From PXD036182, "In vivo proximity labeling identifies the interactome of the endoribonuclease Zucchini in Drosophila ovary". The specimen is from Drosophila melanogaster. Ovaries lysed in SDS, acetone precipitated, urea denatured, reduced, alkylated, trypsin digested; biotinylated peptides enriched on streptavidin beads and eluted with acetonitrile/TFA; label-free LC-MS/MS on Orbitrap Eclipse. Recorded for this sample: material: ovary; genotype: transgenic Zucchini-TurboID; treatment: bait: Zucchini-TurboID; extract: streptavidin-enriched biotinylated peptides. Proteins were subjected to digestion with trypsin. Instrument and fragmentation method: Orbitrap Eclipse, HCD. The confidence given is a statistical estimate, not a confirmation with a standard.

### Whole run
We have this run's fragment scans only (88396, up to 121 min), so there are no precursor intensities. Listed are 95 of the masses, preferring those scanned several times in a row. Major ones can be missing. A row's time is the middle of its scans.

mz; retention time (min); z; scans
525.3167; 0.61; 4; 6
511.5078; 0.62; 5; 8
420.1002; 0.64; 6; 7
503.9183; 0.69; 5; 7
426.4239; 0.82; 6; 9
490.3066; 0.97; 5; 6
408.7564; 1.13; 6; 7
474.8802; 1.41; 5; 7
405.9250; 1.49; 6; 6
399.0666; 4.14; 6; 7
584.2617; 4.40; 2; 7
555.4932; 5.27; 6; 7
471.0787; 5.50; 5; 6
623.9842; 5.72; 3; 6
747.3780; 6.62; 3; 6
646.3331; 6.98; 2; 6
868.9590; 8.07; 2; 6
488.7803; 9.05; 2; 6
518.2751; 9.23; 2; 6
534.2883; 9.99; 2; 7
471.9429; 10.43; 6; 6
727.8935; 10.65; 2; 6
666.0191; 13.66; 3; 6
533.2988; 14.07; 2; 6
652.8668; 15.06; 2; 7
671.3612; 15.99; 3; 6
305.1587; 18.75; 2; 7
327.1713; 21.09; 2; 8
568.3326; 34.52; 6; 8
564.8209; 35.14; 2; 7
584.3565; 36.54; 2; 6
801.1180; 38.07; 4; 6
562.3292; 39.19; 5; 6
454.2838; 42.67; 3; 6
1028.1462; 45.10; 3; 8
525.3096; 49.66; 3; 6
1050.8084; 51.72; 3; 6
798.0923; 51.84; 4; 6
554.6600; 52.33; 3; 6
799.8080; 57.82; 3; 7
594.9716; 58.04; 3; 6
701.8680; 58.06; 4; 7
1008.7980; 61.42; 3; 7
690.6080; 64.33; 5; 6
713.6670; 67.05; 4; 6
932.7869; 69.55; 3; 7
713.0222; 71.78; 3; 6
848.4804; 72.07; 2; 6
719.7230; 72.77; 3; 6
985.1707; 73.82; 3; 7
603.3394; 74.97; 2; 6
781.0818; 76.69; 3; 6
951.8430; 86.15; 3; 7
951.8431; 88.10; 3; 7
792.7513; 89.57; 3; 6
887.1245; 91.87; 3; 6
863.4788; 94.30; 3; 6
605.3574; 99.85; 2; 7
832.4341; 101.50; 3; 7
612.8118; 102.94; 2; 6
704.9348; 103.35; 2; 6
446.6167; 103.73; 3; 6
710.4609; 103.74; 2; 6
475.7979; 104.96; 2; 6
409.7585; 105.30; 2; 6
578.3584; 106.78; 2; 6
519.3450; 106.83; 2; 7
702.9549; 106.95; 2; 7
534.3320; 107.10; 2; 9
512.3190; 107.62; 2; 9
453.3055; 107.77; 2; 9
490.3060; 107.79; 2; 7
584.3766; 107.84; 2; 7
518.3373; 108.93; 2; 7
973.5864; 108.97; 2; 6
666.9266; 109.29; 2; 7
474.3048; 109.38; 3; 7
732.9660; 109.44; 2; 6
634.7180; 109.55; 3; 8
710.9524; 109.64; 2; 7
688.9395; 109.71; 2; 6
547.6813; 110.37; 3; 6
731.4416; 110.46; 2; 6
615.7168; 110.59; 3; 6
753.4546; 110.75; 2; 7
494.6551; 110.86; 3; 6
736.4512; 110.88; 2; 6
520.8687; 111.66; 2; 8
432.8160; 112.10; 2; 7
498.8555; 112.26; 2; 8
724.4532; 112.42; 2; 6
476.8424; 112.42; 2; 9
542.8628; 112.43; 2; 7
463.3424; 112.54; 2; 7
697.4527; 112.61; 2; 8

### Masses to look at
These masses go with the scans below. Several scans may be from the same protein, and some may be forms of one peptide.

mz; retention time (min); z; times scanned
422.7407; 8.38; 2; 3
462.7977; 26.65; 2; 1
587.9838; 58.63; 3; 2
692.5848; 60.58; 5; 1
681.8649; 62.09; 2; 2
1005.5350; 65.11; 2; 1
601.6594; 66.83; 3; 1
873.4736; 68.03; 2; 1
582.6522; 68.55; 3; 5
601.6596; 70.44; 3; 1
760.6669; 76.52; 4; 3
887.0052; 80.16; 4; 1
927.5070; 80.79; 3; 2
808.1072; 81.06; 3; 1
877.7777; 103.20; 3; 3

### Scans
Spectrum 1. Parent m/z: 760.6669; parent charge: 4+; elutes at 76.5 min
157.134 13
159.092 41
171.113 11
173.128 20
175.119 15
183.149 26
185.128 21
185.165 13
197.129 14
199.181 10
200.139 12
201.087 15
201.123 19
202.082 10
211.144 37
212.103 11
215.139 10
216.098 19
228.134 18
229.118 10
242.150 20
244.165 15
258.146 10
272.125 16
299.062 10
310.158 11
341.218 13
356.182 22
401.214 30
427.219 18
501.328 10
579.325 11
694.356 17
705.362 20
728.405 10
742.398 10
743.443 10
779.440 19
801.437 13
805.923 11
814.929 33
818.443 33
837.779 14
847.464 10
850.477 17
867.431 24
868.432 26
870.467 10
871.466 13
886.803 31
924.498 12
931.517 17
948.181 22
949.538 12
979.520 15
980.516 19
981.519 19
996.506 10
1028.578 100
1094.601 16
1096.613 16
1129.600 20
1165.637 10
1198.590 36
Ion assignments: y6 705.36, y7 +L 818.44, y8 +I 931.52, y9 +P 1028.58, b12++ 694.36, b15++ +LAG 814.93, b16++ +L 871.47, y7-NH3++ 401.21, y22-NH3++ 1129.60, b15-H2O++ 805.92, int(LAG) 242.15
Possible peptides:
* MKMVKFFSLSTSLAGLAAQPILLEQGMK	90%
Protein: Transmembrane protein 70 homolog, mitochondrial (Tmem70, Q95SS8)

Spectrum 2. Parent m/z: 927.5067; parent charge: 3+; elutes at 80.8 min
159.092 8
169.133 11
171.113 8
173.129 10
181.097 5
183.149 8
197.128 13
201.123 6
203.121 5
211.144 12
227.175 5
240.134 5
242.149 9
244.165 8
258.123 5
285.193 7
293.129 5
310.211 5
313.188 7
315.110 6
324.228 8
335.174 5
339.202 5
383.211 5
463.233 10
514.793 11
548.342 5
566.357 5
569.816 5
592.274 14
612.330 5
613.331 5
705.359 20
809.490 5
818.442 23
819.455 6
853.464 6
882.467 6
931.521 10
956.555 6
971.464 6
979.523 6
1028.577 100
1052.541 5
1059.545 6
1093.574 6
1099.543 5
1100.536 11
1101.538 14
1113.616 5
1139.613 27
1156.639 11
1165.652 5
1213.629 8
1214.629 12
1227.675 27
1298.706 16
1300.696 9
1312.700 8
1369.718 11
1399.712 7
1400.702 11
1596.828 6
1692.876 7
Relative to scan 1, this peptide measures about 259.14 Da lighter. The peaks in common include that scan's y6, y7, y8 and y9.
Ion assignments: y3 +GMK 335.17, y4 +Q 463.23, y5 +E 592.27, y6 +L 705.36, y7 +L 818.44, y8 +I 931.52, y9 +P 1028.58, y9++ 514.79, y10 +Q 1156.64, y11 +A 1227.68, y12 +A 1298.71, b7 853.46, b12 1312.70, b13 +G 1369.72, y10-NH3 1139.61, y10-H2O++ 569.82, b11-H2O++ 612.33, a2 203.12, int(GL) 171.11, int(SL-CO) 173.13, int(PI-CO) 183.15, int(SL) 201.12, int(PI) 211.14, int(IL) 227.18, int(LAG) 242.15, int(AGLA) 313.19, int(PIL) 324.23, int(QPI) 339.20, int(PILLE) 566.36
Possible peptides:
* MVKFFSLSTSLAGLAAQPILLEQGMK	99%
Protein: Transmembrane protein 70 homolog, mitochondrial (Tmem70, Q95SS8)

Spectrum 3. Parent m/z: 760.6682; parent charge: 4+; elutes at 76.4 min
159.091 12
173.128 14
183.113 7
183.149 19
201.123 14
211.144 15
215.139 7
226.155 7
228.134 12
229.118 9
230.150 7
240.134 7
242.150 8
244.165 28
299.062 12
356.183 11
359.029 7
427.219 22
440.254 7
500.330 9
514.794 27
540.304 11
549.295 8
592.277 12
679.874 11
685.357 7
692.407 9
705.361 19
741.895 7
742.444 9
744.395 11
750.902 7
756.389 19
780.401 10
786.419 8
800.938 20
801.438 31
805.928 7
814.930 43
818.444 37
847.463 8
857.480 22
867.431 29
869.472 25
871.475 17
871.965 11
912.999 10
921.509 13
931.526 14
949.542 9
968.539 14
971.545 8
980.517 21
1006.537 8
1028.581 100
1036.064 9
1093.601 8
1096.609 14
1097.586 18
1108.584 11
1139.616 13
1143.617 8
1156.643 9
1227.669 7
Same precursor as scan 1 and at about the same time. The peaks in common include that scan's b15++, b16++, y6, y7, y8 and y9.
Ion assignments: y5 592.28, y6 +L 705.36, y7 +L 818.44, y8 +I 931.53, y9 +P 1028.58, y9++ 514.79, y10 +Q 1156.64, y11 +A 1227.67, b13++ 750.90, b14++ +A 786.42, b15++ +G 814.93, b16++ +L 871.48, b19++ +AAQ 1006.54, b26+++ 921.51, y10-NH3 1139.62, b12-H2O++ 685.36, b13-H2O++ 741.90, b15-H2O++ 805.93, int(LAG) 242.15
Possible peptides:
* MKMVKFFSLSTSLAGLAAQPILLEQGMK	90%
Protein: Transmembrane protein 70 homolog, mitochondrial (Tmem70, Q95SS8)

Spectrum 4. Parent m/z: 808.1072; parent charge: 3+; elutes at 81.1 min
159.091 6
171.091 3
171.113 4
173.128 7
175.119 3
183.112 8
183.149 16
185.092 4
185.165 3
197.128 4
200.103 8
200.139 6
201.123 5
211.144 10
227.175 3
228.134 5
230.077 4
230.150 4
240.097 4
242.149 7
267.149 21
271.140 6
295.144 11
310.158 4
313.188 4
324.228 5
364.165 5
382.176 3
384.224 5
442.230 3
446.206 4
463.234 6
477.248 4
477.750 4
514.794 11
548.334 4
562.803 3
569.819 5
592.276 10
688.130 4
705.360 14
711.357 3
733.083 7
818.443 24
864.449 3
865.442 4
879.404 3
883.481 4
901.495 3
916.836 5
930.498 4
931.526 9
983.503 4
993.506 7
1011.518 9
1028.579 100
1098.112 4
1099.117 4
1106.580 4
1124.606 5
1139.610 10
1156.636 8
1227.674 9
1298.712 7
Against scan 2, this peptide measures about 358.20 Da lighter. The peaks in common include scan 2's y6, y7, y8, y9, y9++, y10, y11 and y12. Shifted by that mass: scan 2's b13 to 1011.52 (b10 here).
Ion assignments: y4 463.23, y5 +E 592.28, y6 +L 705.36, y7 +L 818.44, y8 +I 931.53, y9 +P 1028.58, y9++ 514.79, y10 +Q 1156.64, y11 +A 1227.67, y12 +A 1298.71, b2 +FF 295.14, b3 +S 382.18, b10 1011.52, b11 +L 1124.61, y4-NH3 446.21, y10-NH3 1139.61, y10-H2O++ 569.82, b3-H2O 364.17, b4-H2O 477.25, b8-H2O 865.44, b10-H2O 993.51, b11-H2O 1106.58, a2 267.15, int(GL) 171.11, int(SL-CO) 173.13, int(SL-H2O) 183.11, int(PI-CO) 183.15, int(AQ) 200.10, int(SL) 201.12, int(PI) 211.14, int(IL) 227.18, int(LAG) 242.15, int(AAQ) 271.14, int(AGLA) 313.19, int(PIL) 324.23, int(LAAQ) 384.22
Possible peptides:
* FFSLSTSLAGLAAQPILLEQGMK	99%
Protein: Transmembrane protein 70 homolog, mitochondrial (Tmem70, Q95SS8)

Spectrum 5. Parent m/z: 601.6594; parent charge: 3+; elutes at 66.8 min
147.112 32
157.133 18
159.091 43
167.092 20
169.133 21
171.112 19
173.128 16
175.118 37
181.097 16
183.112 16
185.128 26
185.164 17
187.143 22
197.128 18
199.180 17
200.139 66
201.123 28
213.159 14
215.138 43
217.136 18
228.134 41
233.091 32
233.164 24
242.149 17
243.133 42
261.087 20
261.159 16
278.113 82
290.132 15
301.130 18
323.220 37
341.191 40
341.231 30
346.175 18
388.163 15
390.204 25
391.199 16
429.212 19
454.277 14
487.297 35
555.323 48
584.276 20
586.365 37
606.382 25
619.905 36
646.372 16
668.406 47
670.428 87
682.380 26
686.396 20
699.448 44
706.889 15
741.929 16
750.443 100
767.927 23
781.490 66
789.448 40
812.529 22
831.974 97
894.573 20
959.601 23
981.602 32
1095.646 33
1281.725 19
Ion assignments: y1 +K 147.11, y2 +H(cam) 341.19, y3 +L 454.28, y4 +T 555.32, y5 +L 668.41, y6 +L 781.49, y7 +I 894.57, y8 +S 981.60, y9 +N 1095.65, y10 +W 1281.73, y11++ +M 706.89, b2 +YN 278.11, b3 +I 391.20, b2-NH3 261.09, immonium W 159.09
Possible peptides:
* YNIMWNSILLTLH(cam)K	90%
Protein: ATP synthase subunit a (mt:ATPase6, P00850)

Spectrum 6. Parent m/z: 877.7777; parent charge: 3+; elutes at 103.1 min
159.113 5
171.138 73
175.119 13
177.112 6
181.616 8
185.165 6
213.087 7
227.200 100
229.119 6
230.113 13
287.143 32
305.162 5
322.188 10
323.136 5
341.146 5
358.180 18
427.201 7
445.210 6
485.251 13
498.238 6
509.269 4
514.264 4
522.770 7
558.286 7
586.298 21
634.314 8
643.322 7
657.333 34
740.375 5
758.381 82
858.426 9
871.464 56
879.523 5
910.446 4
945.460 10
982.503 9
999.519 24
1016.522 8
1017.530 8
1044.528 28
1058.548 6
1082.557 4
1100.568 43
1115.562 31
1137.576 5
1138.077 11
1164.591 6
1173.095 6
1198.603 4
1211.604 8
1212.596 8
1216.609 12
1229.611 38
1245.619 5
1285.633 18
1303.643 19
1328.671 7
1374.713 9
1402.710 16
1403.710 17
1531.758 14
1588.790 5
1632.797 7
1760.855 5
Ion assignments: y1 +R 175.12, y2 +F 322.19, y3 +Y 485.25, y4 +T 586.30, y5 +A 657.33, y6 +T 758.38, y7 +L 871.46, y8 +Q 999.52, y9 +T 1100.57, y10 +E 1229.61, y11 +V 1328.67, y18++ 1058.55, y20++ +SA 1137.58, y21++ +A 1173.10, b2 +(ac)-ML 287.14, b3 +A 358.18, b4 +S 445.21, b7 +AWR 858.43, b8 +S 945.46, b9 +V 1044.53, b9++ 522.77, b10 +A 1115.56, b10++ 558.29, b11 +T 1216.61, b12 +S 1303.64, b13 +V 1402.71, b14 +E 1531.76, b15 +T 1632.80, b16 +Q 1760.86, y2-NH3 305.16, y6-H2O 740.38, y8-NH3 982.50, y9-H2O 1082.56, y10-H2O 1211.60, y10-NH3 1212.60, y21-NH3++ 1164.59, b4-H2O 427.20, b5-H2O 498.24, b11-H2O 1198.60, b12-H2O 1285.63, b12-H2O++ 643.32, a13 1374.71, int(VE) 229.12, int(TQ) 230.11, y20++ 13C 1138.08, b13 13C 1403.71
Possible peptides:
* (ac)-MLASAWRSVATSVETQLTATYFR	99%
Protein: hydroxyacylglutathione hydrolase (CG4365-RC, H1UUD4)

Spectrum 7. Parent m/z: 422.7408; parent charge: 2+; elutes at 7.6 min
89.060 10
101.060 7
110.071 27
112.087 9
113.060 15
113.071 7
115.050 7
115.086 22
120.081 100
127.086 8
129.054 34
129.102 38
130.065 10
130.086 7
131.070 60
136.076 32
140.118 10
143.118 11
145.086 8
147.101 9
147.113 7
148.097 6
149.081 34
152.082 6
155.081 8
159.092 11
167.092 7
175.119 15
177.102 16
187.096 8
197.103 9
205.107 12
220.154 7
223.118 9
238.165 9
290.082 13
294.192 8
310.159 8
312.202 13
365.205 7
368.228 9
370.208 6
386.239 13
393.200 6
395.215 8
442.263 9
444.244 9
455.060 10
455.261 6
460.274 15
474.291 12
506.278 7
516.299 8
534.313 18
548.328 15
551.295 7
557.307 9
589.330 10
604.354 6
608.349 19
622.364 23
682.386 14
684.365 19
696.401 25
Ion assignments: no assignments
Possible peptides: no reliable match

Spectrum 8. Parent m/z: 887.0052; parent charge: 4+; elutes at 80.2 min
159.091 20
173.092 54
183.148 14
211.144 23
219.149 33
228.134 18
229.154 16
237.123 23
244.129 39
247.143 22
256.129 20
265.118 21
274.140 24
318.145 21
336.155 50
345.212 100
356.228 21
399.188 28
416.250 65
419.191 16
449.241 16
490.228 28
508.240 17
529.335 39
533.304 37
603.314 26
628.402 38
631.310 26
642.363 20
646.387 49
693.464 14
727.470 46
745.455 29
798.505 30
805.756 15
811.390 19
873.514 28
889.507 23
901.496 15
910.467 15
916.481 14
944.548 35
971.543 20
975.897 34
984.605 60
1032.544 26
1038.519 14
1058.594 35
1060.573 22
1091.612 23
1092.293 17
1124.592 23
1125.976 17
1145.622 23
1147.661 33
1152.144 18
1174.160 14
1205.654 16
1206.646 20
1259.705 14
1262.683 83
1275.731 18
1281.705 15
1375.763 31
Ion assignments: y3 +PTK 345.21, y4 +A 416.25, y5 +L 529.34, y6 +V 628.40, y7 +V 727.47, y8 +A 798.51, y10 +VS 984.61, y11 +Y 1147.66, y12 +Q 1275.73, b2 +TA 173.09, b3 +T 274.14, b5 +YA 508.24, b9 944.55, b3-H2O 256.13, b4-H2O 419.19, b5-H2O 490.23, b6-H2O 603.31, int(ATY-H2O) 318.15, int(ATY) 336.16, int(KLN) 356.23, int(TYAL) 449.24, int(PLIQKI) 693.46
Possible peptides:
* TATYALPLIQKILNSKLNASEQYVSAVVLAPTK	90%
Protein: Probable ATP-dependent RNA helicase DDX56 (Ddx56, Q9VRI0)

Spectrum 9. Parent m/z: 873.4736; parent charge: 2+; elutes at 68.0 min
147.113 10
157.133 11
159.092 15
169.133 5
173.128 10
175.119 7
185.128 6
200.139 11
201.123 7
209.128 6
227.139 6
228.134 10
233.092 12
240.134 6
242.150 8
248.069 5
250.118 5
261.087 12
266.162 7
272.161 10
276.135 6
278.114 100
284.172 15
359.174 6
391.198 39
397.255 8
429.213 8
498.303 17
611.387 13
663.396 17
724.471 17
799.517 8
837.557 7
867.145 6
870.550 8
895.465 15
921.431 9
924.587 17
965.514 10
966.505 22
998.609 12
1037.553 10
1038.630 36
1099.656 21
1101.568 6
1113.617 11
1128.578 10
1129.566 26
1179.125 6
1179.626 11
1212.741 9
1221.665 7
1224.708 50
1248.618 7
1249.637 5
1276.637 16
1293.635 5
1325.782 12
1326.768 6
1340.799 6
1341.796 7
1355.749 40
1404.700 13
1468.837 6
Compared with scan 5, the neutral mass is about 57.02 Da lighter. Shared peaks include that scan's b2, b3 and y1. Moved by the same mass: scan 5's y2 to 284.17, y3 to 397.26, y4 to 498.30, y5 to 611.39, y6 to 724.47.
Ion assignments: y1 +K 147.11, y2 +H 284.17, y3 +L 397.26, y4 +T 498.30, y5 +L 611.39, y6 +L 724.47, y7 +I 837.56, y8 +S 924.59, y9 +N 1038.63, y10 +W 1224.71, y11 +M 1355.75, y12 +I 1468.84, b2 +YN 278.11, b3 +I 391.20, y2-H2O 266.16, b2-NH3 261.09, a2 250.12, int(SI-CO) 173.13, int(NI-CO) 200.14, int(SI) 201.12, int(NI) 228.13, int(NIM) 359.17, immonium W 159.09
Possible peptides:
* YNIMWNSILLTLHK	99%
Protein: ATP synthase subunit a (mt:ATPase6, P00850)

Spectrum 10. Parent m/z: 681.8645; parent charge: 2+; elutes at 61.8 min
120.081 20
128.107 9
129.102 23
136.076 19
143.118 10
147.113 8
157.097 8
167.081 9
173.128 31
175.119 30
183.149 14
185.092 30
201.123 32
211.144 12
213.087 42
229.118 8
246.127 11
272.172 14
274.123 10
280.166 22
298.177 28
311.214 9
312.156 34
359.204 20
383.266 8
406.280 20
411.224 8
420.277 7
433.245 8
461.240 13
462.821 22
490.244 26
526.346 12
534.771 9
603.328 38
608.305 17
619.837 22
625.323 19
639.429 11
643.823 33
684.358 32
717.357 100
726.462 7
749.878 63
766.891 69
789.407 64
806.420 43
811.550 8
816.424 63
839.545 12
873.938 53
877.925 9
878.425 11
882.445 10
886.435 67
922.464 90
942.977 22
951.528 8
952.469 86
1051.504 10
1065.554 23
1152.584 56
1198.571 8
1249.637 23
Ion assignments: y1 +R 175.12, y3 +PS 359.20, y4 +M 490.24, y5 +L 603.33, y6 +W 789.41, y7 +Y 952.47, y8 +I 1065.55, y9 +S 1152.58, y10 +P 1249.64, y10++ 625.32, b2 +IP 211.14, b3 +S 298.18, b3-H2O 280.17, a2 183.15, int(PSIY) 461.24, immonium Y 136.08
Possible peptides:
* IPSIYWLMPSR	99%
Protein: ATP synthase subunit a (mt:ATPase6, P00850)

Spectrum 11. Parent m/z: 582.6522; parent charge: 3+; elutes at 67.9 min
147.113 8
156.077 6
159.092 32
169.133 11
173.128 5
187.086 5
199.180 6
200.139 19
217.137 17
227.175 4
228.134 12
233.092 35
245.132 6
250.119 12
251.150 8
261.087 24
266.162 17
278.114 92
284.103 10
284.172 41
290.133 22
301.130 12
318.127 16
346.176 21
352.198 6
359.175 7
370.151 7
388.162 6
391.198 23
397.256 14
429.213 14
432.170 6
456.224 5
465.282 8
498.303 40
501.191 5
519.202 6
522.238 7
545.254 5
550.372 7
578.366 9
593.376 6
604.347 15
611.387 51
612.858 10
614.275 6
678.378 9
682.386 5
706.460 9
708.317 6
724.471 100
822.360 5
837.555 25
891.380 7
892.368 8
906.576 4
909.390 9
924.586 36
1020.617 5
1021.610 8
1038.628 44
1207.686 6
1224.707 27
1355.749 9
The same neutral mass as scan 9, at another charge and at about the same time. The peaks in common include that scan's y4, y5, y6, y7, y8, y9, y10 and y11.
Ion assignments: y1 +K 147.11, y2 +H 284.17, y3 +L 397.26, y4 +T 498.30, y5 +L 611.39, y6 +L 724.47, y7 +I 837.56, y8 +S 924.59, y9 +N 1038.63, y10 +W 1224.71, y10++ 612.86, y11 +M 1355.75, y11++ 678.38, b2 +YN 278.11, b3 +I 391.20, b4 +M 522.24, b5 +W 708.32, b6 +N 822.36, b7 +S 909.39, y2-H2O 266.16, y5-H2O 593.38, y6-H2O 706.46, y8-H2O 906.58, y9-H2O 1020.62, y9-NH3 1021.61, y10-NH3 1207.69, y10-NH3++ 604.35, b2-NH3 261.09, b7-H2O 891.38, b7-NH3 892.37, a2 250.12, int(IL-CO) 199.18, int(NI-CO) 200.14, int(IM-CO) 217.14, int(IL) 227.18, int(NI) 228.13, int(IM) 245.13, int(LH) 251.15, int(MW-CO) 290.13, int(WN) 301.13, int(MW) 318.13, int(TLH) 352.20, int(NIM) 359.18, int(WNS-H2O) 370.15, int(WNS) 388.16, int(MWN) 432.17, int(LTLH) 465.28, int(MWNS) 519.20, int(NIMW) 545.25, immonium W 159.09
Possible peptides:
* YNIMWNSILLTLHK	99%
Protein: ATP synthase subunit a (mt:ATPase6, P00850)

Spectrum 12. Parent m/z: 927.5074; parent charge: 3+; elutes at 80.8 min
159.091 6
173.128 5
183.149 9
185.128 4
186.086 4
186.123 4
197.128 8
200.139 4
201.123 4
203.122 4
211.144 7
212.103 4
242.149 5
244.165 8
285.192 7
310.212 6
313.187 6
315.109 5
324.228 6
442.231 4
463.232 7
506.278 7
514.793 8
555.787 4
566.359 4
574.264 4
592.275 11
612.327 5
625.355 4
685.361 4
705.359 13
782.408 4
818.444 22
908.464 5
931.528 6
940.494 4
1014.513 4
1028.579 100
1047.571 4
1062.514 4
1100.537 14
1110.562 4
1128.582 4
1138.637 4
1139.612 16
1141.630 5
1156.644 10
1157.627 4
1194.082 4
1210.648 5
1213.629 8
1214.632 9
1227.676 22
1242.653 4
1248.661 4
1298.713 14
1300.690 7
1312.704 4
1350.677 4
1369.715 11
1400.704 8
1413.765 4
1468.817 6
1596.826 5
Same precursor as scan 2 and at about the same time. The peaks in common include that scan's y6, y7, y8, y9, y9++, y10, y11 and y12.
Ion assignments: y4 463.23, y5 +E 592.28, y6 +L 705.36, y7 +L 818.44, y8 +I 931.53, y9 +P 1028.58, y9++ 514.79, y10 +Q 1156.64, y11 +A 1227.68, y12 +A 1298.71, y14 +GL 1468.82, b4 506.28, b8 940.49, b10 +TS 1128.58, b12 +LA 1312.70, b13 +G 1369.72, b13++ 685.36, y5-H2O 574.26, y10-H2O 1138.64, y10-NH3 1139.61, y11-NH3 1210.65, b10-H2O 1110.56, b10-H2O++ 555.79, b11-H2O++ 612.33, a2 203.12, int(SL-CO) 173.13, int(PI-CO) 183.15, int(LA) 185.13, int(QG) 186.09, int(SL) 201.12, int(PI) 211.14, int(LAG) 242.15, int(AGLA) 313.19, int(PIL) 324.23
Possible peptides:
* MVKFFSLSTSLAGLAAQPILLEQGMK	99%
Protein: Transmembrane protein 70 homolog, mitochondrial (Tmem70, Q95SS8)

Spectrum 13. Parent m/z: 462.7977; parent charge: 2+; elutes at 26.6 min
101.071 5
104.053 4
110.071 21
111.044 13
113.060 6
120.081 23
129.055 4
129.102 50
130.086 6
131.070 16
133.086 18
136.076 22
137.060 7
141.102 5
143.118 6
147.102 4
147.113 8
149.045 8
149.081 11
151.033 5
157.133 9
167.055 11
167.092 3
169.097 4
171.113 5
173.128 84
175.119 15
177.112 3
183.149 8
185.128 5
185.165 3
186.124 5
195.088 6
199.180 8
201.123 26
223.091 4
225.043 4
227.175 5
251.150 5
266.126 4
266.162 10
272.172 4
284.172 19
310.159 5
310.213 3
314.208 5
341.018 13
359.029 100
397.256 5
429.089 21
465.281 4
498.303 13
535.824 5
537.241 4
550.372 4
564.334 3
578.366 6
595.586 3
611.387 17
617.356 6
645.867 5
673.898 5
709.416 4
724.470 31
Compared with scan 9, the neutral mass is about 821.35 Da lighter. Recurring here: scan 9's y1, y2, y3, y4, y5 and y6.
Ion assignments: y1 +K 147.11, y2 +H 284.17, y3 +L 397.26, y4 +T 498.30, y5 +L 611.39, y6 +L 724.47, b2 +SI 201.12, b3 +L 314.21, y1-H2O 129.10, y1-NH3 130.09, y2-H2O 266.16, a2 173.13, int(LTLH) 465.28, immonium H 110.07
Possible peptides:
* SILLTLHK	99%
Protein: ATP synthase subunit a (mt:ATPase6, P00850)

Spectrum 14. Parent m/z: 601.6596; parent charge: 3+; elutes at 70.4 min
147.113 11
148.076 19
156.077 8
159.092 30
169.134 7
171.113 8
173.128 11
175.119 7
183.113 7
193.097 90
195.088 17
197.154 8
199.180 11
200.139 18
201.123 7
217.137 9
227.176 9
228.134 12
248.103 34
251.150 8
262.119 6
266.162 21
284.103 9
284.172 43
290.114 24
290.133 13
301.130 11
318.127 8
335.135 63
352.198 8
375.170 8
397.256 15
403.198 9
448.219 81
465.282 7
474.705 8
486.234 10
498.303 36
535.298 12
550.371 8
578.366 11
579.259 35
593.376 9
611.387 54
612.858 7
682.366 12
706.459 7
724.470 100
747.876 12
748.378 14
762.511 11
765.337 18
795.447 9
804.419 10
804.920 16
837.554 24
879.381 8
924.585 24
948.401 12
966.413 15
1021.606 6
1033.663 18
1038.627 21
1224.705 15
Compared with scan 11, this peptide measures about 57.02 Da heavier. Shared peaks include scan 11's y4, y5, y6, y7, y8, y9, y10 and y10++. Shifted by that mass: that scan's b2 to 335.14, b3 to 448.22, b4 to 579.26, b5 to 765.34, b6 to 879.38.
Ion assignments: y1 +K 147.11, y2 +H 284.17, y3 +L 397.26, y4 +T 498.30, y5 +L 611.39, y6 +L 724.47, y7 +I 837.55, y8 +S 924.59, y9 +N 1038.63, y10 +W 1224.71, y10++ 612.86, b2 +(cam)-YN 335.14, b3 +I 448.22, b4 +M 579.26, b5 +W 765.34, b6 +N 879.38, b7 +S 966.41, y2-H2O 266.16, y5-H2O 593.38, y6-H2O 706.46, y9-NH3 1021.61, b7-H2O 948.40, a1 193.10, int(SI-CO) 173.13, int(SI-H2O) 183.11, int(IL-CO) 199.18, int(NI-CO) 200.14, int(SI) 201.12, int(IL) 227.18, int(NI) 228.13, int(LH) 251.15, int(MW-CO) 290.13, int(WN) 301.13, int(MW) 318.13, int(TLH) 352.20, int(LTLH) 465.28, immonium W 159.09
Possible peptides:
* (cam)-YNIMWNSILLTLHK	75%
Protein: ATP synthase subunit a (mt:ATPase6, P00850), if the peptide is right

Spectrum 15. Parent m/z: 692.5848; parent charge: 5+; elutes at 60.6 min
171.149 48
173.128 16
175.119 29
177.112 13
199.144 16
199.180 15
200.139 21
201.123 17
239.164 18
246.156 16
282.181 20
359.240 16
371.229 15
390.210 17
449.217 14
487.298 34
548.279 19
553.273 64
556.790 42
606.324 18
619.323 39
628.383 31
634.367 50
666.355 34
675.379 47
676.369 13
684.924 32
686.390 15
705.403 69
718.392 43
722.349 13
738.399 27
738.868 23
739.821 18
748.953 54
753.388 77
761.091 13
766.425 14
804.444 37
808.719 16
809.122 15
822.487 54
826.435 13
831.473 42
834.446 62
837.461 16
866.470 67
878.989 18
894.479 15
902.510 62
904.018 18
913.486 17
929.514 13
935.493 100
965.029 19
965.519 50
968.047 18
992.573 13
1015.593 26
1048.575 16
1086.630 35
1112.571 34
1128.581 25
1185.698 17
Ion assignments: y1 +R 175.12, y2 +A 246.16, y3 +I 359.24, y4 +Q 487.30, y5 +F 634.37, y6 +A 705.40, y7 +E 834.45, y8 +T 935.49, y9 +I 1048.58, y13++ 738.87, b2 +VV 199.14, b17++ 878.99, b22+++ 766.43, b23+++ +N 804.44, a2 171.15
Possible peptides:
* VVSRPPGPLSSALHMKVLLANENITEAFQIAR	90%
Protein: Protein ELYS homolog (Elys, Q9VWE6)
Looks chimeric with: VTVALALVGIGGMGK (2+, m/z 693.41): b2 201.12, b4 371.23, y5 449.22, y7 619.32, y8 718.39, y9 831.47, y10 902.51, y11 1015.59, y12 1086.63, y13 1185.70

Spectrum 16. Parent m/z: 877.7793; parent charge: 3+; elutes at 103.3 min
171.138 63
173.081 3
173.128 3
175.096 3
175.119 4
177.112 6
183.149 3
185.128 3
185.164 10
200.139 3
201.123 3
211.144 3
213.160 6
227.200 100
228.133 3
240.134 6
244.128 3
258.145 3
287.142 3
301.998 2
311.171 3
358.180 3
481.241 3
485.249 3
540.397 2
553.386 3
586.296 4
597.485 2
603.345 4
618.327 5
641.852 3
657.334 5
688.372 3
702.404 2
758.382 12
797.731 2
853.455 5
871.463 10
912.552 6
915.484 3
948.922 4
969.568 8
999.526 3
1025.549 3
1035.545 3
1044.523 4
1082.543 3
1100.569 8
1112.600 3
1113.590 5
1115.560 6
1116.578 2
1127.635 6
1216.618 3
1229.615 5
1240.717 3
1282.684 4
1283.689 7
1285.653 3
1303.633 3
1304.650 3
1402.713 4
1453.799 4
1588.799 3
The same precursor as scan 6 and at about the same time. The peaks in common include scan 6's y3, y4, y5, y6, y7, y8, y9 and y10.
Ion assignments: y1 +R 175.12, y3 +YF 485.25, y4 +T 586.30, y5 +A 657.33, y6 +T 758.38, y7 +L 871.46, y8 +Q 999.53, y9 +T 1100.57, y10 +E 1229.62, b2 +(ac)-ML 287.14, b3 +A 358.18, b9 1044.52, b10 +A 1115.56, b11 +T 1216.62, b12 +S 1303.63, b13 +V 1402.71, y7-H2O 853.46
Possible peptides:
* (ac)-MLASAWRSVATSVETQLTATYFR	99%
Protein: hydroxyacylglutathione hydrolase (CG4365-RC, H1UUD4)
Looks chimeric with: GTVAWVGSLLSGVYLSAGPIVSALANK (3+, m/z 877.49): b3 258.15, y6 603.35, y9 912.55, y10 969.57, y12 1127.64, y13 1240.72

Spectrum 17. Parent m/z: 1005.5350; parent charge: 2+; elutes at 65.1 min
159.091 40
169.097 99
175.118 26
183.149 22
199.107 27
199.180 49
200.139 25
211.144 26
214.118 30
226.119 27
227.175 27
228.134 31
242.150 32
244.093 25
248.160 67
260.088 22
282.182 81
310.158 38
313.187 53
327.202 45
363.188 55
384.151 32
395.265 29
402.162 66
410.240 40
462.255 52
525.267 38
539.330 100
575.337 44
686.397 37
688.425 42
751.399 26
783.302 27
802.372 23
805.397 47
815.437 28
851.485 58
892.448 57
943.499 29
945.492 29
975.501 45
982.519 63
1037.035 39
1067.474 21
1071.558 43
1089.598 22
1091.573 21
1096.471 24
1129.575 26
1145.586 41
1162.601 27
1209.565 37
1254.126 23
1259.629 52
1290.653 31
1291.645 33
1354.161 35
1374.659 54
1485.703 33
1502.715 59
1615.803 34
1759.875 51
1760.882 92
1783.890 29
Ion assignments: y2 +TK 248.16, y3 +D 363.19, y4 +V 462.26, y5 +I 575.34, y6 +L 688.43, y7 +Y 851.49, y8 +M 982.52, y9 +Y 1145.59, y10 +N 1259.63, y11 +D 1374.66, y12 +Q 1502.72, y13 +L 1615.80, y15 +PA 1783.89, y15++ 892.45, b2 +IL 227.18, b4 +PA 395.27, y12-NH3 1485.70, a2 199.18, int(LPA) 282.18, int(ALQ) 313.19, int(PALQ) 410.24, int(PALQD) 525.27
Possible peptides:
* ILPALQDNYMYLIVDTK	99%
Protein: hydroxyacylglutathione hydrolase (CG4365-RC, H1UUD4)

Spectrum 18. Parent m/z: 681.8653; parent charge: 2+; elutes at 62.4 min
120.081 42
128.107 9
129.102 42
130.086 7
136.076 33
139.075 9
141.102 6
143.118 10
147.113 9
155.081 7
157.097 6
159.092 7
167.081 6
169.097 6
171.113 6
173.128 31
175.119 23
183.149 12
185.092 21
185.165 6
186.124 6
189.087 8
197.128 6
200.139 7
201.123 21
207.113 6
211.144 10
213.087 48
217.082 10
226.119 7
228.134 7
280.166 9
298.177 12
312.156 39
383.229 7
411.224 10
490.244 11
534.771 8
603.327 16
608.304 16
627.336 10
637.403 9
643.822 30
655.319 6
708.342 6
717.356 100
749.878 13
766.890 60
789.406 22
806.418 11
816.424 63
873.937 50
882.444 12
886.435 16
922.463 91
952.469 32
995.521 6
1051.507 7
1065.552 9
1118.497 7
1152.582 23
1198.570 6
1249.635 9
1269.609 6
Same precursor as scan 10. Recurring here: scan 10's y1, y4, y5, y6, y7, y8, y9 and y10.
Ion assignments: y1 +R 175.12, y4 +MPS 490.24, y5 +L 603.33, y6 +W 789.41, y7 +Y 952.47, y8 +I 1065.55, y9 +S 1152.58, y10 +P 1249.64, b2 +IP 211.14, b3 +S 298.18, b3-H2O 280.17, a2 183.15, immonium Y 136.08, immonium W 159.09
Possible peptides:
* IPSIYWLMPSR	99%
Protein: ATP synthase subunit a (mt:ATPase6, P00850)

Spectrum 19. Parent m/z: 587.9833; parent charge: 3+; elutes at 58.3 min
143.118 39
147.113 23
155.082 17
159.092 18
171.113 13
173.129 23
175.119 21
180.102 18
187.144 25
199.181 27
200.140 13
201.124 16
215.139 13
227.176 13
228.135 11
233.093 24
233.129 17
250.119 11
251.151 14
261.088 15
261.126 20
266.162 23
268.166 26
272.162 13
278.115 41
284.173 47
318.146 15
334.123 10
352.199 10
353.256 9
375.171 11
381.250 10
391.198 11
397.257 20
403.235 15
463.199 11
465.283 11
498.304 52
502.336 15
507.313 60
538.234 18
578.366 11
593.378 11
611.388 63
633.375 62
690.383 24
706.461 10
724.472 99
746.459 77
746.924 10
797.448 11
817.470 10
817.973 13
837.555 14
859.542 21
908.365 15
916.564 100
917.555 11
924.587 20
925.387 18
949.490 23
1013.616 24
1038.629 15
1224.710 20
Compared with scan 11, this peptide measures about 15.99 Da heavier. Recurring here: that scan's y3, y4, y5, y6, y7, y8, y9 and y10. Shifted by that mass: scan 11's b4 to 538.23, b7 to 925.39.
Ion assignments: y1 +K 147.11, y2 +H 284.17, y3 +L 397.26, y4 +T 498.30, y5 +L 611.39, y6 +L 724.47, y7 +I 837.56, y8 +S 924.59, y9 +N 1038.63, y10 +W 1224.71, b2 +YN 278.12, b3 +I 391.20, b4 +M(ox) 538.23, b7 +WNS 925.39, y2-H2O 266.16, y5-H2O 593.38, y6-H2O 706.46, b2-NH3 261.09, b7-NH3 908.37, a2 250.12, int(TLH) 352.20, int(NIM(ox)) 375.17, int(LTLH) 465.28, immonium W 159.09
Possible peptides:
* YNIM(ox)WNSILLTLHK	99%
Protein: ATP synthase subunit a (mt:ATPase6, P00850)
Looks chimeric with: YPGLIMTIIR (2+, m/z 588.84): y1 175.12, b3 318.15, y4 502.34, y5 633.38, y6 746.46, y7 859.54, y8 916.56, y9 1013.62

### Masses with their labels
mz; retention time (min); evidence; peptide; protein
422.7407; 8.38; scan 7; not assigned; -
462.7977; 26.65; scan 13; SILLTLHK; mt:ATPase6
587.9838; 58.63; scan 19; YNIM(ox)WNSILLTLHK; mt:ATPase6
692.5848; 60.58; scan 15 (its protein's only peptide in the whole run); VVSRPPGPLSSALHMKVLLANENITEAFQIAR; Elys (rests on one peptide)
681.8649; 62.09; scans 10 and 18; IPSIYWLMPSR; mt:ATPase6
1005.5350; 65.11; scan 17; ILPALQDNYMYLIVDTK; hydroxyacylglutathione hydrolase (H1UUD4)
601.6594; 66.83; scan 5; YNIMWNSILLTLH(cam)K; mt:ATPase6
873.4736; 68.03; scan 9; YNIMWNSILLTLHK; mt:ATPase6
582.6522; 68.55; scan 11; YNIMWNSILLTLHK; mt:ATPase6
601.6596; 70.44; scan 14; (cam)-YNIMWNSILLTLHK (uncertain); mt:ATPase6, if the peptide is right
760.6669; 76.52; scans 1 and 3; MKMVKFFSLSTSLAGLAAQPILLEQGMK; Tmem70
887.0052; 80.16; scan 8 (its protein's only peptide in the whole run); TATYALPLIQKILNSKLNASEQYVSAVVLAPTK; Ddx56 (rests on one peptide)
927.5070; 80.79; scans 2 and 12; MVKFFSLSTSLAGLAAQPILLEQGMK; Tmem70
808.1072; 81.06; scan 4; FFSLSTSLAGLAAQPILLEQGMK; Tmem70
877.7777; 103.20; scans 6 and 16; (ac)-MLASAWRSVATSVETQLTATYFR; hydroxyacylglutathione hydrolase (H1UUD4)

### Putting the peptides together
- Scans 1, 2, 3, 4 and 12: 3 peptides of Transmembrane protein 70 homolog, mitochondrial (Tmem70, Q95SS8). These scans cover residues 81-108 of its 236 residues.
- Scans 5, 9, 10, 11, 13, 18 and 19: 3 peptides of ATP synthase subunit a (mt:ATPase6, P00850). These scans cover residues 31-55 of its 224 residues. Scan 14 may belong here too.
- Scans 6, 16 and 17: 2 peptides of hydroxyacylglutathione hydrolase (CG4365-RC, H1UUD4). These scans cover residues 13-35 and 106-122 of its 360 residues.